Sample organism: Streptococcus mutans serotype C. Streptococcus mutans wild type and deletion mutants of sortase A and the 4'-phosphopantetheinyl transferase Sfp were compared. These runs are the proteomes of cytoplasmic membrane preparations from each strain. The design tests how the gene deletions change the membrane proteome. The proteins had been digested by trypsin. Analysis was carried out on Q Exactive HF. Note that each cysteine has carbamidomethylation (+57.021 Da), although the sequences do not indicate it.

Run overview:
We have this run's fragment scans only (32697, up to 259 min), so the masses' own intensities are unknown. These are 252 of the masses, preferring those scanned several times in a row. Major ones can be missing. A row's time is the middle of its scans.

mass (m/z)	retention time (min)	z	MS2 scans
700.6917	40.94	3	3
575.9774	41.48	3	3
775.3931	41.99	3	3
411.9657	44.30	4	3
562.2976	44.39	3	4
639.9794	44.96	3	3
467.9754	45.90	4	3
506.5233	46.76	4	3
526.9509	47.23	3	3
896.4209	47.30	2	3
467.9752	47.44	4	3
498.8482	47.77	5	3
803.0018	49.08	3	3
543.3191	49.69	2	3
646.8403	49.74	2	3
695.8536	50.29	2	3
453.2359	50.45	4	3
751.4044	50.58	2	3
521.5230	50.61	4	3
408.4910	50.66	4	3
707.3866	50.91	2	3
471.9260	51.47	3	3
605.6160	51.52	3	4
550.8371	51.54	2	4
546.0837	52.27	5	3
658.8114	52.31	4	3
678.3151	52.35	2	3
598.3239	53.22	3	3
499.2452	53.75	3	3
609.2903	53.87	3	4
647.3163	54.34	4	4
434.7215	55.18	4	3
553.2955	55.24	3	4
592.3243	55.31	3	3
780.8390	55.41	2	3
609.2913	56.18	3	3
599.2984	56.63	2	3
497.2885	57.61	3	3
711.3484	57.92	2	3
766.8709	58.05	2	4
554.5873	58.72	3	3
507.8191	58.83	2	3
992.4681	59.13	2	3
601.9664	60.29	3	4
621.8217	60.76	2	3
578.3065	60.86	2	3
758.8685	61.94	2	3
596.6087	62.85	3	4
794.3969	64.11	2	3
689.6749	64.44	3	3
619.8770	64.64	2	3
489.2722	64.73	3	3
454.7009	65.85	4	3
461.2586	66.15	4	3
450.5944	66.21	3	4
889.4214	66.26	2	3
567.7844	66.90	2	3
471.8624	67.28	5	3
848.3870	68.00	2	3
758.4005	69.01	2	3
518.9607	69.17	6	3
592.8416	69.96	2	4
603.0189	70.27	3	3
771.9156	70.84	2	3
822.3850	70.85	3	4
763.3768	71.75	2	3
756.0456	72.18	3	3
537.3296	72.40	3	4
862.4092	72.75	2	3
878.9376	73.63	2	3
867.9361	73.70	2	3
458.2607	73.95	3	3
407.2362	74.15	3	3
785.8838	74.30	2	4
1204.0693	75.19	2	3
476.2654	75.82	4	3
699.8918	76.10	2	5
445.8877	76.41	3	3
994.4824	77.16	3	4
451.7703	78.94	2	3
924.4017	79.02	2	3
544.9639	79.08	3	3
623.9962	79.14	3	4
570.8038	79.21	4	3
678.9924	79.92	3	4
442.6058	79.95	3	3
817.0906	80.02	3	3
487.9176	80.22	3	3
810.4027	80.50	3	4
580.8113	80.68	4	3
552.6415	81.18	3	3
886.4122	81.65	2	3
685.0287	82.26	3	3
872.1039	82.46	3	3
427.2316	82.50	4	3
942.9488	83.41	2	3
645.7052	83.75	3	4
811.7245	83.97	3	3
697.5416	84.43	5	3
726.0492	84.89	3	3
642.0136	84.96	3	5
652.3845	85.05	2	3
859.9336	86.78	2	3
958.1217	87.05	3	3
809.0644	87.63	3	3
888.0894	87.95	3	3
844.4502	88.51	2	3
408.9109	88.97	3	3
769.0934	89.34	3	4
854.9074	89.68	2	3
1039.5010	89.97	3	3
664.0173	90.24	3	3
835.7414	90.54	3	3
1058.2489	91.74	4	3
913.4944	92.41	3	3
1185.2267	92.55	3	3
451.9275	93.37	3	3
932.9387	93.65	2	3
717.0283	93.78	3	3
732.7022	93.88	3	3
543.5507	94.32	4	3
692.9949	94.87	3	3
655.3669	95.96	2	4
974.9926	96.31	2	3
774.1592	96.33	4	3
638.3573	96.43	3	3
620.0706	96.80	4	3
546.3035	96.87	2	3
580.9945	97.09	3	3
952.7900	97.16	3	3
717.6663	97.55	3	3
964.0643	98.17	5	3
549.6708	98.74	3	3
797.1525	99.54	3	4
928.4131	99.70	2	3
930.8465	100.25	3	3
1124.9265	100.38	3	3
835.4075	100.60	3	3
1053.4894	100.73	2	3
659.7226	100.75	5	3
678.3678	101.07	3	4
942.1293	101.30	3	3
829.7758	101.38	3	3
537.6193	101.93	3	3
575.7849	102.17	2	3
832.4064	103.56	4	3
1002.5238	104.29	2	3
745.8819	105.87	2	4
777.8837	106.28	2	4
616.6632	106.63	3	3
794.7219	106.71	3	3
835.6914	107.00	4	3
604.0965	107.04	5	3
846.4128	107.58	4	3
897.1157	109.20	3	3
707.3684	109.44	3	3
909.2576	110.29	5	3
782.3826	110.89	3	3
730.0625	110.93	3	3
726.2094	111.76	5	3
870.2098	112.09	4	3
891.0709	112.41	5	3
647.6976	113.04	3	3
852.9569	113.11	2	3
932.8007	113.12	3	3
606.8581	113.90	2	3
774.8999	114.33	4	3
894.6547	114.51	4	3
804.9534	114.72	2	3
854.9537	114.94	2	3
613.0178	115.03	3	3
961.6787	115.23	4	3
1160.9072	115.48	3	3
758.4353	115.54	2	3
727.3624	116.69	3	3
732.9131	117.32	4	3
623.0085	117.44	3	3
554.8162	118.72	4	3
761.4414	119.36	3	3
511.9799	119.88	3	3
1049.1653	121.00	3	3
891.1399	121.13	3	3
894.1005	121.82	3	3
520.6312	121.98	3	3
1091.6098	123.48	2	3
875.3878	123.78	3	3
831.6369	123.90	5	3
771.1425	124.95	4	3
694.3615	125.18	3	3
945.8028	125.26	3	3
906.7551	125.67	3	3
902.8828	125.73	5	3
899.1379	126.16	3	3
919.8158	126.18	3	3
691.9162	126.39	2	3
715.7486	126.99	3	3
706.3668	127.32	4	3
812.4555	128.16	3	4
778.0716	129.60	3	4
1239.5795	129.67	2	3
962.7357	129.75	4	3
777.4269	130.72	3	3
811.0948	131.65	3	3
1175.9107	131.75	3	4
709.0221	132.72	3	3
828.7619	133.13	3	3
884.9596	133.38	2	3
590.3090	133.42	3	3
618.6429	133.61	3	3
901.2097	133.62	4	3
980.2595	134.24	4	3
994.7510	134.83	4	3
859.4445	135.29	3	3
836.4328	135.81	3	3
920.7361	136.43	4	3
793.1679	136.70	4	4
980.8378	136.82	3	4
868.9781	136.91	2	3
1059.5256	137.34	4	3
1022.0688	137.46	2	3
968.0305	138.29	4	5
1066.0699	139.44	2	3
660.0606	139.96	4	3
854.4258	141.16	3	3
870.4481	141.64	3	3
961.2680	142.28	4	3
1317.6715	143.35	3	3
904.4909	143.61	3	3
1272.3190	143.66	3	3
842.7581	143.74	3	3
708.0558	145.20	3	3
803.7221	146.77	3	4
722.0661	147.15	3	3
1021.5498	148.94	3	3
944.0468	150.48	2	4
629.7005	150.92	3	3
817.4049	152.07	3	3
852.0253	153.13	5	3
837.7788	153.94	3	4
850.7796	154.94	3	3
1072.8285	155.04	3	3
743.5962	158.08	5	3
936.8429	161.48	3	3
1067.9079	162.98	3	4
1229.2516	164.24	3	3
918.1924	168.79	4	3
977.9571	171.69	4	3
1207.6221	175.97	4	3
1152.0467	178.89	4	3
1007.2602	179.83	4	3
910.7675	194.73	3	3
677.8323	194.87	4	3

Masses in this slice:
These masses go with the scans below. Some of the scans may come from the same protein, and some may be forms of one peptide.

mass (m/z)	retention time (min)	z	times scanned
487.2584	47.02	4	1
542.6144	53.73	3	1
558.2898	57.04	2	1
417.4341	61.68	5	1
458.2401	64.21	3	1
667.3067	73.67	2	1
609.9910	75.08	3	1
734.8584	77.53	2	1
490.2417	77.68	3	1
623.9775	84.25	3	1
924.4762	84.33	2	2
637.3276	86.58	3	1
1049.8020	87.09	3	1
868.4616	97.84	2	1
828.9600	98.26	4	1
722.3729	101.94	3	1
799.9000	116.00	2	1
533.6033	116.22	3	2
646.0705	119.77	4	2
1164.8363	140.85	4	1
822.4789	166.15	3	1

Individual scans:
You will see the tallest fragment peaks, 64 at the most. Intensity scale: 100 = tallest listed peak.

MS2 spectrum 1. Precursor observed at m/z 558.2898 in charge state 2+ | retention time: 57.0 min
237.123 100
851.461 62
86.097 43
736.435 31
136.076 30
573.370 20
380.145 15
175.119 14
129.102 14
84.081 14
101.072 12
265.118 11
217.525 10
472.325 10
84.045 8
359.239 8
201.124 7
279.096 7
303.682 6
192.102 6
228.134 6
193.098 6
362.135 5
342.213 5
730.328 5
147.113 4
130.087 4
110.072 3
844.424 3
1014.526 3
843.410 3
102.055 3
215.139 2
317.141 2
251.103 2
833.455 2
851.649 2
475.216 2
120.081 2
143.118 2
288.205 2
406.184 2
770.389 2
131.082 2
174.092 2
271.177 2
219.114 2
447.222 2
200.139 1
Possible identities: {"TYDYTIAIR": "secure, 99%"}
Peak assignments:
immonium L/I: 86.10
immonium Y: 136.08
y1: 175.12
TI internal: 215.14
a2: 237.12
YD-CO internal: 251.10
b2: 265.12
y2-NH3: 271.18
YD internal: 279.10
y2: 288.21
y3-NH3: 342.21
y3: 359.24
b3-H2O: 362.14
b3: 380.15
y4: 472.33
y5: 573.37
y6: 736.44
y7-H2O: 833.46
y7: 851.46
y8: 1014.53

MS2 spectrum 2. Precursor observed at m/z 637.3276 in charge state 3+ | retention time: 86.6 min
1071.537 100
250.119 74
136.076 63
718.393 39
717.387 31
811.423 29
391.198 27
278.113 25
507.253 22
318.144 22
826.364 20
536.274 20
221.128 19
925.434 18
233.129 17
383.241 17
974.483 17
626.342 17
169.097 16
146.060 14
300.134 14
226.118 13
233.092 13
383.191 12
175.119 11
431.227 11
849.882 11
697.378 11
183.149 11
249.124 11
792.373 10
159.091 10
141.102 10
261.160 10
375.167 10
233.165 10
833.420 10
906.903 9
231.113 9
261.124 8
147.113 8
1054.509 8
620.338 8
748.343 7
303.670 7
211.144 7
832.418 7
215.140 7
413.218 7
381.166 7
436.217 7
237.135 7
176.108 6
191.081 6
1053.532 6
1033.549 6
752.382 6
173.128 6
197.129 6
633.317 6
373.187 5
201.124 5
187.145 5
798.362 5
Possible identities: {"NYLFTSIPYNAGWHVK": "secure, 99%"}
Peak assignments:
immonium Y: 136.08
y1: 147.11
immonium W: 159.09
SI-CO internal: 173.13
IP-CO internal: 183.15
SI internal: 201.12
IP internal: 211.14
FT-CO internal: 221.13
FT-H2O internal: 231.11
PY-CO internal: 233.13
LF-CO internal: 233.17
HV internal: 237.14
FT internal: 249.12
a2: 250.12
PY internal: 261.12
LF internal: 261.16
b2: 278.11
b3-H2O: 373.19
PYN internal: 375.17
GWH internal: 381.17
y3: 383.24
b3: 391.20
y9++: 536.27
y5: 626.34
y6: 697.38
y7: 811.42
y8: 974.48
y9-NH3: 1054.51
y9: 1071.54
Likely interfering peptide: LTQMGIYPAVDPLASSSR (3+), giving y1 175.12, b2 215.14, y4 436.22, y5 507.25, y6 620.34, y7 717.39, y8 832.42

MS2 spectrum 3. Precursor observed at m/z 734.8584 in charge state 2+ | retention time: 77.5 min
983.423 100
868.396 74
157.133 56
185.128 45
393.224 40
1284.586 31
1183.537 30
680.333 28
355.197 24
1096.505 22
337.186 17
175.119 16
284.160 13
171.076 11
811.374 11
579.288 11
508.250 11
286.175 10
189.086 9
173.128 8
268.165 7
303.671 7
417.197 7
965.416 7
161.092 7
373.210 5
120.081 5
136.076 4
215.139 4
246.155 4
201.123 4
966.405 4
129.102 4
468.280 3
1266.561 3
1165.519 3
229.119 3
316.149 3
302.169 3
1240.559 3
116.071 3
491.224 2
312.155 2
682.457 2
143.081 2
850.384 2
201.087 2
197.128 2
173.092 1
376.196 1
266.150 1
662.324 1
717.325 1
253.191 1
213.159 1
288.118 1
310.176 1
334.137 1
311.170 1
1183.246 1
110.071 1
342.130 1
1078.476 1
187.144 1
Possible identities: {"AITSIDGMTADFAR": "secure, 99%"}
Peak assignments:
immonium F: 120.08
a2: 157.13
TS-CO internal: 161.09
TS-H2O internal: 171.08
TA internal: 173.09
SI-CO internal: 173.13
y1: 175.12
b2: 185.13
IT-CO internal: 187.14
TS internal: 189.09
IT-H2O internal: 197.13
SI internal: 201.12
IT internal: 215.14
ID internal: 229.12
y2: 246.16
b3-H2O: 268.17
ITS-H2O internal: 284.16
b3: 286.18
TAD internal: 288.12
ITS internal: 302.17
SID internal: 316.15
ADF internal: 334.14
b4-H2O: 355.20
b4: 373.21
y3-NH3: 376.20
y3: 393.22
TSID internal: 417.20
b5-H2O: 468.28
y4-NH3: 491.22
y4: 508.25
y5: 579.29
y6-H2O: 662.32
y6: 680.33
y7: 811.37
y8-H2O: 850.38
y8: 868.40
y9-H2O: 965.42
y9-NH3: 966.41
y9: 983.42
y10: 1096.51
y11-H2O: 1165.52
y11: 1183.54
y12: 1284.59

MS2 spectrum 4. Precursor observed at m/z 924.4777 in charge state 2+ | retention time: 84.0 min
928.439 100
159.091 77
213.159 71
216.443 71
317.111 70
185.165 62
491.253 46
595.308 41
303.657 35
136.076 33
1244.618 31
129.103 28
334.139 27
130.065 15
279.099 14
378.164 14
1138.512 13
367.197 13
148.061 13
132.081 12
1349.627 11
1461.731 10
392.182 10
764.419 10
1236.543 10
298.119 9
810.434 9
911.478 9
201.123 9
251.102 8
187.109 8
Possible identities: {"IVYDITSKPPATVEWE": "probable, 90%"}
Peak assignments:
immonium Y: 136.08
y1: 148.06
immonium W: 159.09
a2: 185.17
TV internal: 201.12
b2: 213.16
YD-CO internal: 251.10
YD internal: 279.10
y2: 334.14
PPAT internal: 367.20
VYD internal: 378.16
YDI internal: 392.18
b4: 491.25
PPATVE internal: 595.31
y8: 928.44
y11: 1244.62

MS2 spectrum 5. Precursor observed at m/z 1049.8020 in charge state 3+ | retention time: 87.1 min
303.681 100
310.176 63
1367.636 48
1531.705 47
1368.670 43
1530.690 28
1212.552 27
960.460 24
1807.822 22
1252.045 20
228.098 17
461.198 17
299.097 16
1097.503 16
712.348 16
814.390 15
Possible identities: {"SSANTWNDSLTYNYYGVNHFTSSVEYK": "probable, 90%"}
Peak assignments:
b3-H2O: 228.10
y2: 310.18
b5: 461.20
y6: 712.35
y8: 960.46
y12: 1367.64
y26++: 1530.69
y15: 1807.82

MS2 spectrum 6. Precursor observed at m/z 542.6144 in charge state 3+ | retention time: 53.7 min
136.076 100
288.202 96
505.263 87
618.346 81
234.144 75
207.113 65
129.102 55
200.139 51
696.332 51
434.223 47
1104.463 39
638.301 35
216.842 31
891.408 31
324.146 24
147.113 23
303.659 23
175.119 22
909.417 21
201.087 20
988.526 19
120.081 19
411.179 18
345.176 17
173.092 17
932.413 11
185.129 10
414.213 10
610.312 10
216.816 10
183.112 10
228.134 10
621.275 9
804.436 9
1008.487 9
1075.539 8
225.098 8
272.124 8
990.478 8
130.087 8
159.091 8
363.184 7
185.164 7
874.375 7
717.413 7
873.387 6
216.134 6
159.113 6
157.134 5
Possible identities: {"NLWHSPSSVLAAESK": "secure, 99%"}
Peak assignments:
y1-H2O: 129.10
y1-NH3: 130.09
y1: 147.11
LA-CO internal: 157.13
immonium W: 159.09
y3-H2O++: 173.09
LA internal: 185.13
a2: 200.14
AE internal: 201.09
y2-H2O: 216.13
HS internal: 225.10
b2: 228.13
y2: 234.14
SPS internal: 272.12
WH internal: 324.15
y3-H2O: 345.18
y3: 363.18
WHS internal: 411.18
b3: 414.21
y4: 434.22
y5: 505.26
a5: 610.31
y6: 618.35
b5-NH3: 621.28
b5: 638.30
y7: 717.41
y8: 804.44
b8-H2O: 891.41
b8: 909.42
y10: 988.53
b9-H2O: 990.48
b9: 1008.49

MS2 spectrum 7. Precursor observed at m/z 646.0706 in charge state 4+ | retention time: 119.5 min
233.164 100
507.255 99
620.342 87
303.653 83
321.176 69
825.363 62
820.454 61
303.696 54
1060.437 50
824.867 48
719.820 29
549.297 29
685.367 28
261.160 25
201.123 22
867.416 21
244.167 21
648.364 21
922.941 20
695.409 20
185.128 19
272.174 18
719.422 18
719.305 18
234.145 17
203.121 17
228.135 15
Possible identities: no confident match

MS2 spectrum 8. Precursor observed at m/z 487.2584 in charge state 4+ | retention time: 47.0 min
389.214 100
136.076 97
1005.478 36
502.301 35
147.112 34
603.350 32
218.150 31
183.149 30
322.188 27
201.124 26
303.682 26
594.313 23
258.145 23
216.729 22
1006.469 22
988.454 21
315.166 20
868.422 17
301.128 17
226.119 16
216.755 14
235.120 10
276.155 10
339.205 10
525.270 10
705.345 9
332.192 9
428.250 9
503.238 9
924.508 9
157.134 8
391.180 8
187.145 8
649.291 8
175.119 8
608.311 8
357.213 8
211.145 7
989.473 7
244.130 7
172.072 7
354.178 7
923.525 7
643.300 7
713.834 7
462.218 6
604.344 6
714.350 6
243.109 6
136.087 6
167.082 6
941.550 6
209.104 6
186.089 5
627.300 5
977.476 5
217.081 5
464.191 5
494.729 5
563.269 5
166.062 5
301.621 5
Possible identities: {"KDLANYYHPIQTLGNAK": "secure, 99%"}
Peak assignments:
immonium Y: 136.08
y1: 147.11
GN internal: 172.07
PI-CO internal: 183.15
AN internal: 186.09
y2-NH3: 201.12
PI internal: 211.15
y2: 218.15
b2-H2O: 226.12
HP internal: 235.12
GNA internal: 243.11
b2: 244.13
YH internal: 301.13
y3-NH3: 315.17
y3: 332.19
b3-H2O: 339.21
b3: 357.21
y4: 389.21
b4: 428.25
YYH internal: 464.19
b8-NH3++: 494.73
y5: 502.30
b8++: 503.24
b5-NH3: 525.27
y6: 603.35
b10++: 608.31
b6: 705.35
b12-NH3++: 714.35
b7: 868.42
y9-H2O: 923.53
y9-NH3: 924.51
y9: 941.55
b8-NH3: 988.45
b8: 1005.48
Likely interfering peptide: IAHPDDVKSHYYFAINTADEK (5+), giving y2 276.16, b3 322.19, y3 391.18, y4 462.22, y5 563.27, b6 649.29

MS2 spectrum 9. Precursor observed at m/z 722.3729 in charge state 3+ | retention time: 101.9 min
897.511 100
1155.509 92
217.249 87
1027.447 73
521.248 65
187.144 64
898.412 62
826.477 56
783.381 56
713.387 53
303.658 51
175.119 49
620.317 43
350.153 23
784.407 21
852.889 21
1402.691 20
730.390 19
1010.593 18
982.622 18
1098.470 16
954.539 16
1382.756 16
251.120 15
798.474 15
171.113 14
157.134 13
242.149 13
Possible identities: {"ASDRLIGIALGAEDYVTNMR": "secure, 99%"}
Peak assignments:
IG internal: 171.11
y1: 175.12
GIA internal: 242.15
y4: 521.25
y5: 620.32
b7: 713.39
y6: 783.38
b8: 826.48
b9: 897.51
y7: 898.41
b10: 1010.59
y8: 1027.45
y10: 1155.51

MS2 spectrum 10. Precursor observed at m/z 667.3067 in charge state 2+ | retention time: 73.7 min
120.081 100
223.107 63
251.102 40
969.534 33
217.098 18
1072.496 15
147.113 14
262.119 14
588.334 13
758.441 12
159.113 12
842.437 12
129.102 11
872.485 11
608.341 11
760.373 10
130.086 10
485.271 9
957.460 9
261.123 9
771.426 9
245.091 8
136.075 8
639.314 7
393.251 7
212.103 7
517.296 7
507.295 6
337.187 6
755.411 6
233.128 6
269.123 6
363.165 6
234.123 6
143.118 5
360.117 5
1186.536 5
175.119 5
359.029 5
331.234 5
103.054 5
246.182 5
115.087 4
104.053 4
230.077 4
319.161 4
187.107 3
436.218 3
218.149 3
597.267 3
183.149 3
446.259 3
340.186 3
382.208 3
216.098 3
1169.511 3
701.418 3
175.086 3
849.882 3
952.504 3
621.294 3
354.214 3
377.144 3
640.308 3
Possible identities: {"FNDDSFTNFVK": "secure, 99%"}
Peak assignments:
immonium F: 120.08
y1-H2O: 129.10
y1-NH3: 130.09
y1: 147.11
a2: 234.12
b2-NH3: 245.09
y2: 246.18
b2: 262.12
b3-NH3: 360.12
FTN internal: 363.17
b3: 377.14
y3: 393.25
y4: 507.30
y5: 608.34
y6: 755.41
y7: 842.44
y8: 957.46
y9: 1072.50
y10: 1186.54
Likely interfering peptide: SYLPNGLAADLAK (2+), giving y2 218.15, b2 251.10, y3 331.23, y4 446.26, y5 517.30, y6 588.33, y7 701.42, y8 758.44, y9 872.49, y10 969.53

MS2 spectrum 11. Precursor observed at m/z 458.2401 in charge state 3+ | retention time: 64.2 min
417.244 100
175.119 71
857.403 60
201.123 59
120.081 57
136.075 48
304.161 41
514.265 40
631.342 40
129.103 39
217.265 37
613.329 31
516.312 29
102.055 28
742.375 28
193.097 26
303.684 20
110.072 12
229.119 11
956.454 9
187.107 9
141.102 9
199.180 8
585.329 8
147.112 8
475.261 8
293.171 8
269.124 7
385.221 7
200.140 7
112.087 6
Possible identities: {"DIREVEDVIER": "secure, 99%"}
Peak assignments:
immonium E: 102.06
immonium R-NH3: 112.09
y1: 175.12
a2: 201.12
b2: 229.12
y2: 304.16
b3: 385.22
y3: 417.24
b4: 514.27
y4: 516.31
b5: 613.33
y5: 631.34
b6: 742.38
b7: 857.40
b8: 956.45

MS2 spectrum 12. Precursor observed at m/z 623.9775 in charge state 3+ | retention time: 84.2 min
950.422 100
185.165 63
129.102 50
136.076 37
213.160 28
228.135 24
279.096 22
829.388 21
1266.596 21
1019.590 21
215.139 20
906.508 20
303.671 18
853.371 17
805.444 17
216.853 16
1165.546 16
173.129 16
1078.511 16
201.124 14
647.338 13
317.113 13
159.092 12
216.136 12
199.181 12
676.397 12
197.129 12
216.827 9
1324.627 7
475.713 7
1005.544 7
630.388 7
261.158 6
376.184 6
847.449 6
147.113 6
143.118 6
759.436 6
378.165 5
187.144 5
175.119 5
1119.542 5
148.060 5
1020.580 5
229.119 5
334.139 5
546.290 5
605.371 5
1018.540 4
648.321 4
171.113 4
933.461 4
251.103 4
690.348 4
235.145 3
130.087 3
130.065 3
Compared with scan 4, this peptide measures about 21.97 Da heavier. The peaks in common include scan 4's b2, y1 and y2. Moved by the same mass: that scan's y8 to 950.42, y11 to 1266.60.
Possible identities: {"IVYDITSKPPATVEWE with a sodium ion in place of a proton (+21.982 Da) (unlocalised)": "probable, 90%"}
Peak assignments:
immonium Y: 136.08
y1: 148.06
immonium W: 159.09
TV-CO internal: 173.13
a2: 185.17
IT-CO internal: 187.14
IT-H2O internal: 197.13
TV internal: 201.12
b2: 213.16
IT internal: 215.14
SK internal: 216.14
DI internal: 229.12
YD-CO internal: 251.10
YD internal: 279.10
y2: 334.14
VYD internal: 378.17
y12++: 690.35
y14++: 829.39
y7: 853.37
y8: 950.42
y9: 1078.51
y10: 1165.55
y11: 1266.60

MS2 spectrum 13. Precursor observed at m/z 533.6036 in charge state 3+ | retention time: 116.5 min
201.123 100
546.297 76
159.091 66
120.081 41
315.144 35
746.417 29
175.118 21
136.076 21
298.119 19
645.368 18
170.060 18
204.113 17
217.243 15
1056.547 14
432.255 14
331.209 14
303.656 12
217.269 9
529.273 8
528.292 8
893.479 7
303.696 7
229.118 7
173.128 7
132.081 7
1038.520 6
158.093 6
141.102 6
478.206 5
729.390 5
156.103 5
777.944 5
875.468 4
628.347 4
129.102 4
Possible identities: {"DIWQYFTVNTGVR": "secure, 99%"}
Peak assignments:
immonium F: 120.08
immonium Y: 136.08
y1-NH3: 158.09
immonium W: 159.09
y1: 175.12
a2: 201.12
b2: 229.12
WQ internal: 315.14
y3: 331.21
y4: 432.26
WQY internal: 478.21
y5-H2O: 528.29
y5-NH3: 529.27
y5: 546.30
y6-NH3: 628.35
y6: 645.37
y7-NH3: 729.39
y7: 746.42
y8-H2O: 875.47
y8: 893.48
y9: 1056.55

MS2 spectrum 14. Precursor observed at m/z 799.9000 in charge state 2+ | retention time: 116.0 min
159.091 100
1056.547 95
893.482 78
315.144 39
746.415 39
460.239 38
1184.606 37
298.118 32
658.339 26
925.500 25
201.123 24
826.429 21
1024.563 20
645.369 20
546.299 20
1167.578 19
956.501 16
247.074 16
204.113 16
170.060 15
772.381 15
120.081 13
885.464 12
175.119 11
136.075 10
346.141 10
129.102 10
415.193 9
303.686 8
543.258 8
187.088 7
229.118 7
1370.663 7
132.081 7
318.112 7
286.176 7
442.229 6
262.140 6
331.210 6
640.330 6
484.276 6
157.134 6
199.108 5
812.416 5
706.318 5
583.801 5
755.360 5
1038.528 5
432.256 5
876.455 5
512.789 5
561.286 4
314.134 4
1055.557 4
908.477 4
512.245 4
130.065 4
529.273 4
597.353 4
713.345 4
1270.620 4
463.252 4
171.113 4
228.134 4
Same neutral mass as scan 13, in a different charge state and at about the same time. Recurring here: scan 13's y1, y3, y4, y5, y6, y7, y8 and y9.
Possible identities: {"DIWQYFTVNTGVR": "secure, 99%"}
Peak assignments:
immonium F: 120.08
immonium Y: 136.08
immonium W: 159.09
y1: 175.12
a2: 201.12
b2: 229.12
WQ internal: 315.14
y3: 331.21
b3: 415.19
y4: 432.26
y5-NH3: 529.27
b4: 543.26
y5: 546.30
y10-H2O++: 583.80
y6: 645.37
b5: 706.32
y7: 746.42
y8-NH3: 876.46
y8: 893.48
y9-H2O: 1038.53
y9: 1056.55
y10-NH3: 1167.58
y10: 1184.61
Likely interfering peptide: IPSAVLNDVVM[Oxidation]DAVAINPTPTDK (3+), giving y2 262.14, y4 460.24, y5 561.29, y6 658.34, y7 772.38, y8 885.46, y9 956.50

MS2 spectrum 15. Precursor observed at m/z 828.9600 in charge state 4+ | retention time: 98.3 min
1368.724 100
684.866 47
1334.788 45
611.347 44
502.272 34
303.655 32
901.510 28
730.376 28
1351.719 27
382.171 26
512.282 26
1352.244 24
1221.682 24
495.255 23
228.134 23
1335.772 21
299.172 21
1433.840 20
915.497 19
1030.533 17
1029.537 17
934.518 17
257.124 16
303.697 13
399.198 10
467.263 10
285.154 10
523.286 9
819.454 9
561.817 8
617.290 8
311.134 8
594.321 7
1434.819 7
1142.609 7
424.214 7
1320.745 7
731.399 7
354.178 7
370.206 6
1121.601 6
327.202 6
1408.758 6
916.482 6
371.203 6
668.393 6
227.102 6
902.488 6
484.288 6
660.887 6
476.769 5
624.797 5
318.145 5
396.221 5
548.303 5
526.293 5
Possible identities: not identified

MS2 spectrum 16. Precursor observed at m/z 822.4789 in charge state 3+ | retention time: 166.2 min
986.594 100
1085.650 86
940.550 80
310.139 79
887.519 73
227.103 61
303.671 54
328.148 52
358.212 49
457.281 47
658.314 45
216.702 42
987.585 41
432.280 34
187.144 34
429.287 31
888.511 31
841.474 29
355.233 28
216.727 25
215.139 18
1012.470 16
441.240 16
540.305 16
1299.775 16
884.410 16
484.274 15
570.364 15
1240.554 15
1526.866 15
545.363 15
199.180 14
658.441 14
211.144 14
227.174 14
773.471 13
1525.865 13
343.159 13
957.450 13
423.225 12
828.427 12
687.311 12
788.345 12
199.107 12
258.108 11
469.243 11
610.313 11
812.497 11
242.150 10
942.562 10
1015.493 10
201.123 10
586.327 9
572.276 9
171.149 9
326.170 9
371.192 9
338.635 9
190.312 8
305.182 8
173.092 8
Possible identities: {"ILQEPLFVPETIVVNDLLTALK": "secure, 99%"}
Peak assignments:
a2: 199.18
b2: 227.17
PET-H2O internal: 310.14
VPE internal: 326.17
PET internal: 328.15
NDL internal: 343.16
b3: 355.23
PLF internal: 358.21
LQE internal: 371.19
y4: 432.28
PLFV internal: 457.28
b4: 484.27
y5: 545.36
y6: 658.44
y7: 773.47
b7: 841.47
y8: 887.52
b8: 940.55
y9: 986.59
y10: 1085.65
y12: 1299.78
y14: 1525.87
y14 isotope: 1526.87

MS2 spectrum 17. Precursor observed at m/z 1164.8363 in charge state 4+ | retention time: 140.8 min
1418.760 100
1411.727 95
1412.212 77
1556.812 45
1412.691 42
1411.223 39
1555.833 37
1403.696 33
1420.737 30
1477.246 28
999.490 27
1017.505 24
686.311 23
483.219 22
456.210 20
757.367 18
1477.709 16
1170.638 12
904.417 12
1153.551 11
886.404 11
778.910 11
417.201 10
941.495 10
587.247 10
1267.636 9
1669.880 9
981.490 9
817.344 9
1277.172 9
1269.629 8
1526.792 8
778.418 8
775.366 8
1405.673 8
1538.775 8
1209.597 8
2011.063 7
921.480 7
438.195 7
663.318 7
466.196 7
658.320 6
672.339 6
Possible identities: none found

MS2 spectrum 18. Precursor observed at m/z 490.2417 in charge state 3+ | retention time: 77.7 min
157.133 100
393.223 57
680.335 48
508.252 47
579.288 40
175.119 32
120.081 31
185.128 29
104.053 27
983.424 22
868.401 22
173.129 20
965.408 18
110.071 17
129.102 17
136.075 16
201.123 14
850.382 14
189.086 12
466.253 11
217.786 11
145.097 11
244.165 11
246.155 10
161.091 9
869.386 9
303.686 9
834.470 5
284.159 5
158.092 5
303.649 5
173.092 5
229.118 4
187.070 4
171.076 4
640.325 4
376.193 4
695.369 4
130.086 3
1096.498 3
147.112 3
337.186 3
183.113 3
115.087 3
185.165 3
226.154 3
Same neutral mass as scan 3, in a different charge state and at about the same time. Shared peaks include that scan's y2, y3, y4, y5, y6, y8, y9 and y10.
Possible identities: {"AITSIDGMTADFAR": "secure, 99%"}
Peak assignments:
immonium M: 104.05
immonium F: 120.08
TA-CO internal: 145.10
a2: 157.13
y1-NH3: 158.09
TS-CO internal: 161.09
TS-H2O internal: 171.08
TA internal: 173.09
SI-CO internal: 173.13
y1: 175.12
SI-H2O internal: 183.11
b2: 185.13
AD internal: 187.07
TS internal: 189.09
SI internal: 201.12
ID internal: 229.12
y2: 246.16
y3-NH3: 376.19
y3: 393.22
y4: 508.25
y5: 579.29
b7-H2O: 640.33
y6: 680.34
y8-H2O: 850.38
y8: 868.40
y9-H2O: 965.41
y9: 983.42
y10: 1096.50

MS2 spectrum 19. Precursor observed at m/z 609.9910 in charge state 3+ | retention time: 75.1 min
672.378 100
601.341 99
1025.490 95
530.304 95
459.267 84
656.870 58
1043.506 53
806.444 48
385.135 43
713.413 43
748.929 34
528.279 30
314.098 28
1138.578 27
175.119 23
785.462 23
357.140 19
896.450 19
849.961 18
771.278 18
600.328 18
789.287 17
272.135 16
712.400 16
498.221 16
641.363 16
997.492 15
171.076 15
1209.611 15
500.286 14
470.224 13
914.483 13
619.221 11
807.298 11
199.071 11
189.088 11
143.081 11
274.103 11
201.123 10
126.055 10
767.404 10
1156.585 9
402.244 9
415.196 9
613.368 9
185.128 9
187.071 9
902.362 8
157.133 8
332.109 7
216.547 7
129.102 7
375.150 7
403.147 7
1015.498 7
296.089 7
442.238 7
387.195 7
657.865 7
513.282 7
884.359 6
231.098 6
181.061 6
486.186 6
Possible identities: {"ESDAILREEIAAAGLNR": "secure, 99%"}
Peak assignments:
AA internal: 143.08
AI-CO internal: 157.13
y1: 175.12
AI internal: 185.13
DA internal: 187.07
a2: 189.09
b2-H2O: 199.07
y2-NH3: 272.14
SDA internal: 274.10
b3-H2O: 314.10
b3: 332.11
a4: 375.15
b4-H2O: 385.14
y3: 402.24
b4: 403.15
REE internal: 415.20
y4-NH3: 442.24
y4: 459.27
b5-H2O: 498.22
y5-NH3: 513.28
LREE internal: 528.28
y5: 530.30
y11++: 600.33
y6: 601.34
y12++: 656.87
y7: 672.38
y13++: 713.41
y14++: 748.93
b7-H2O: 767.40
y8: 785.46
y15++: 806.44
y16++: 849.96
b8-H2O: 896.45
prec++: 914.48
a9: 1015.50
b9-H2O: 1025.49
b9: 1043.51
b10-H2O: 1138.58
b10: 1156.59
b11-H2O: 1209.61

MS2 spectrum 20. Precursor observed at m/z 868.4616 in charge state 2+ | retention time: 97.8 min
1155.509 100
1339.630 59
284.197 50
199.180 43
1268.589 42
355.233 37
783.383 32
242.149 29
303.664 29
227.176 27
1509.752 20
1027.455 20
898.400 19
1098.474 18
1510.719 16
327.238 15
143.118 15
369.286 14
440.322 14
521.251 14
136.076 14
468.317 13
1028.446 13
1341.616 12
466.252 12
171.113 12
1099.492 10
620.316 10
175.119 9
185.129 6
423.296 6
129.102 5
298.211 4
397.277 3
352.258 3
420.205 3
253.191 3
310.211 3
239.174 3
Against scan 9, the neutral mass is about 429.19 Da lighter. Recurring here: scan 9's y1, y4, y5, y6, y7, y8 and y10. Shifted by that mass: scan 9's b7 to 284.20 (b3 here), b9 to 468.32 (b5 here).
Possible identities: {"LIGIALGAEDYVTNMR": "probable, 90%"}
Peak assignments:
immonium Y: 136.08
IG-CO internal: 143.12
IG internal: 171.11
y1: 175.12
IA internal: 185.13
a2: 199.18
b2: 227.18
GIA internal: 242.15
b3: 284.20
IAL internal: 298.21
IGIA internal: 355.23
a4: 369.29
b4: 397.28
y3: 420.21
a5: 440.32
b5: 468.32
y4: 521.25
y5: 620.32
y6: 783.38
y7: 898.40
y8: 1027.46
y9: 1098.47
y10: 1155.51
y11: 1268.59
y12: 1339.63
y14: 1509.75

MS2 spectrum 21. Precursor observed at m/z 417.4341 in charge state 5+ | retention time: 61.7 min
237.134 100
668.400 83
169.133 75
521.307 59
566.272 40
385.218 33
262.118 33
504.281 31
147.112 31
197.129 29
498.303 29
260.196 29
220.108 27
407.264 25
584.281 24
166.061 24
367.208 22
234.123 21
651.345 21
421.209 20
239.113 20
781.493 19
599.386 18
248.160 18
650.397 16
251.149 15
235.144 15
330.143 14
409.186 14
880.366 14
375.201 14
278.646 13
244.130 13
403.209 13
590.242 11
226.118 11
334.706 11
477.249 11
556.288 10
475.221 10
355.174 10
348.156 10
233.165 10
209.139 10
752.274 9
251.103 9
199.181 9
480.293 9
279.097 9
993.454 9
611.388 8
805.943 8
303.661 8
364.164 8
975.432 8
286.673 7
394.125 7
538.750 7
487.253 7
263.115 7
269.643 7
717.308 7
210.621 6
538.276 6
Possible identities: {"IPVYDDDKDKIIGIIHTK": "probable, 90%"}
Peak assignments:
y1: 147.11
y2: 248.16
y6++: 334.71
y3-H2O: 367.21
y3: 385.22
YDD internal: 394.13
PVYD internal: 475.22
y4-H2O: 480.29
DKDK internal: 487.25
y4: 498.30
PVYDD internal: 590.24
y5: 611.39
y6-H2O: 650.40
y6: 668.40
y7: 781.49
y14++: 805.94

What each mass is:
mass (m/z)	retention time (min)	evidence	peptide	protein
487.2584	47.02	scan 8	KDLANYYHPIQTLGNAK	Transmembrane protein (Q8DRZ1)
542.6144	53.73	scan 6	NLWHSPSSVLAAESK	Transmembrane protein (Q8DRZ1)
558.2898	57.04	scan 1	TYDYTIAIR	guaA
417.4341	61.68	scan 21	IPVYDDDKDKIIGIIHTK	hlyX
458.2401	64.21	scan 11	DIREVEDVIER	citE
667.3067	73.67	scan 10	FNDDSFTNFVK	Transmembrane protein (Q8DRZ1)
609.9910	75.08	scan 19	ESDAILREEIAAAGLNR	guaA
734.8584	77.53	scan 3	AITSIDGMTADFAR	guaA
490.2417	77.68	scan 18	AITSIDGMTADFAR	guaA
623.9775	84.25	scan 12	IVYDITSKPPATVEWE with a sodium ion in place of a proton (+21.982 Da) (unlocalised)	guaA
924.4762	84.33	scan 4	IVYDITSKPPATVEWE	guaA
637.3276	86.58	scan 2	NYLFTSIPYNAGWHVK	Transmembrane protein (Q8DRZ1)
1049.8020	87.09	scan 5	SSANTWNDSLTYNYYGVNHFTSSVEYK	Transmembrane protein (Q8DRZ1)
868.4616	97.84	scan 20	LIGIALGAEDYVTNMR	citE
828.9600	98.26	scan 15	unknown	-
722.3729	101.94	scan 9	ASDRLIGIALGAEDYVTNMR	citE
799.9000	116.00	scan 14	DIWQYFTVNTGVR	guaA
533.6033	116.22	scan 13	DIWQYFTVNTGVR	guaA
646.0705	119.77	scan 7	unknown	-
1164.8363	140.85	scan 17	unknown	-
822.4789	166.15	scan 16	ILQEPLFVPETIVVNDLLTALK	hlyX

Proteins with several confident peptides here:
- Scans 1, 3, 4, 12, 13, 14, 18 and 19: 5 peptides of GMP synthase [glutamine-hydrolyzing] (guaA, Q8DU81). These scans cover residues 418-447, 457-479 and 502-517 of its 517 residues.
- Scans 2, 5, 6, 8 and 10: 5 peptides of Transmembrane protein (SMU_2064c, Q8DRZ1). These scans cover residues 520-534, 555-581, 628-644, 808-818 and 846-861 of its 932 residues.
- Scans 9, 11 and 20: 3 peptides of Citrate lyase subunit beta (citE, A0AAX1K3W3). These scans cover residues 100-110 and 143-162 of its 300 residues.
- Scans 16 and 21: 2 peptides of Putative hemolysin (hlyX, O68574). These scans cover residues 250-267 and 286-307 of its 445 residues.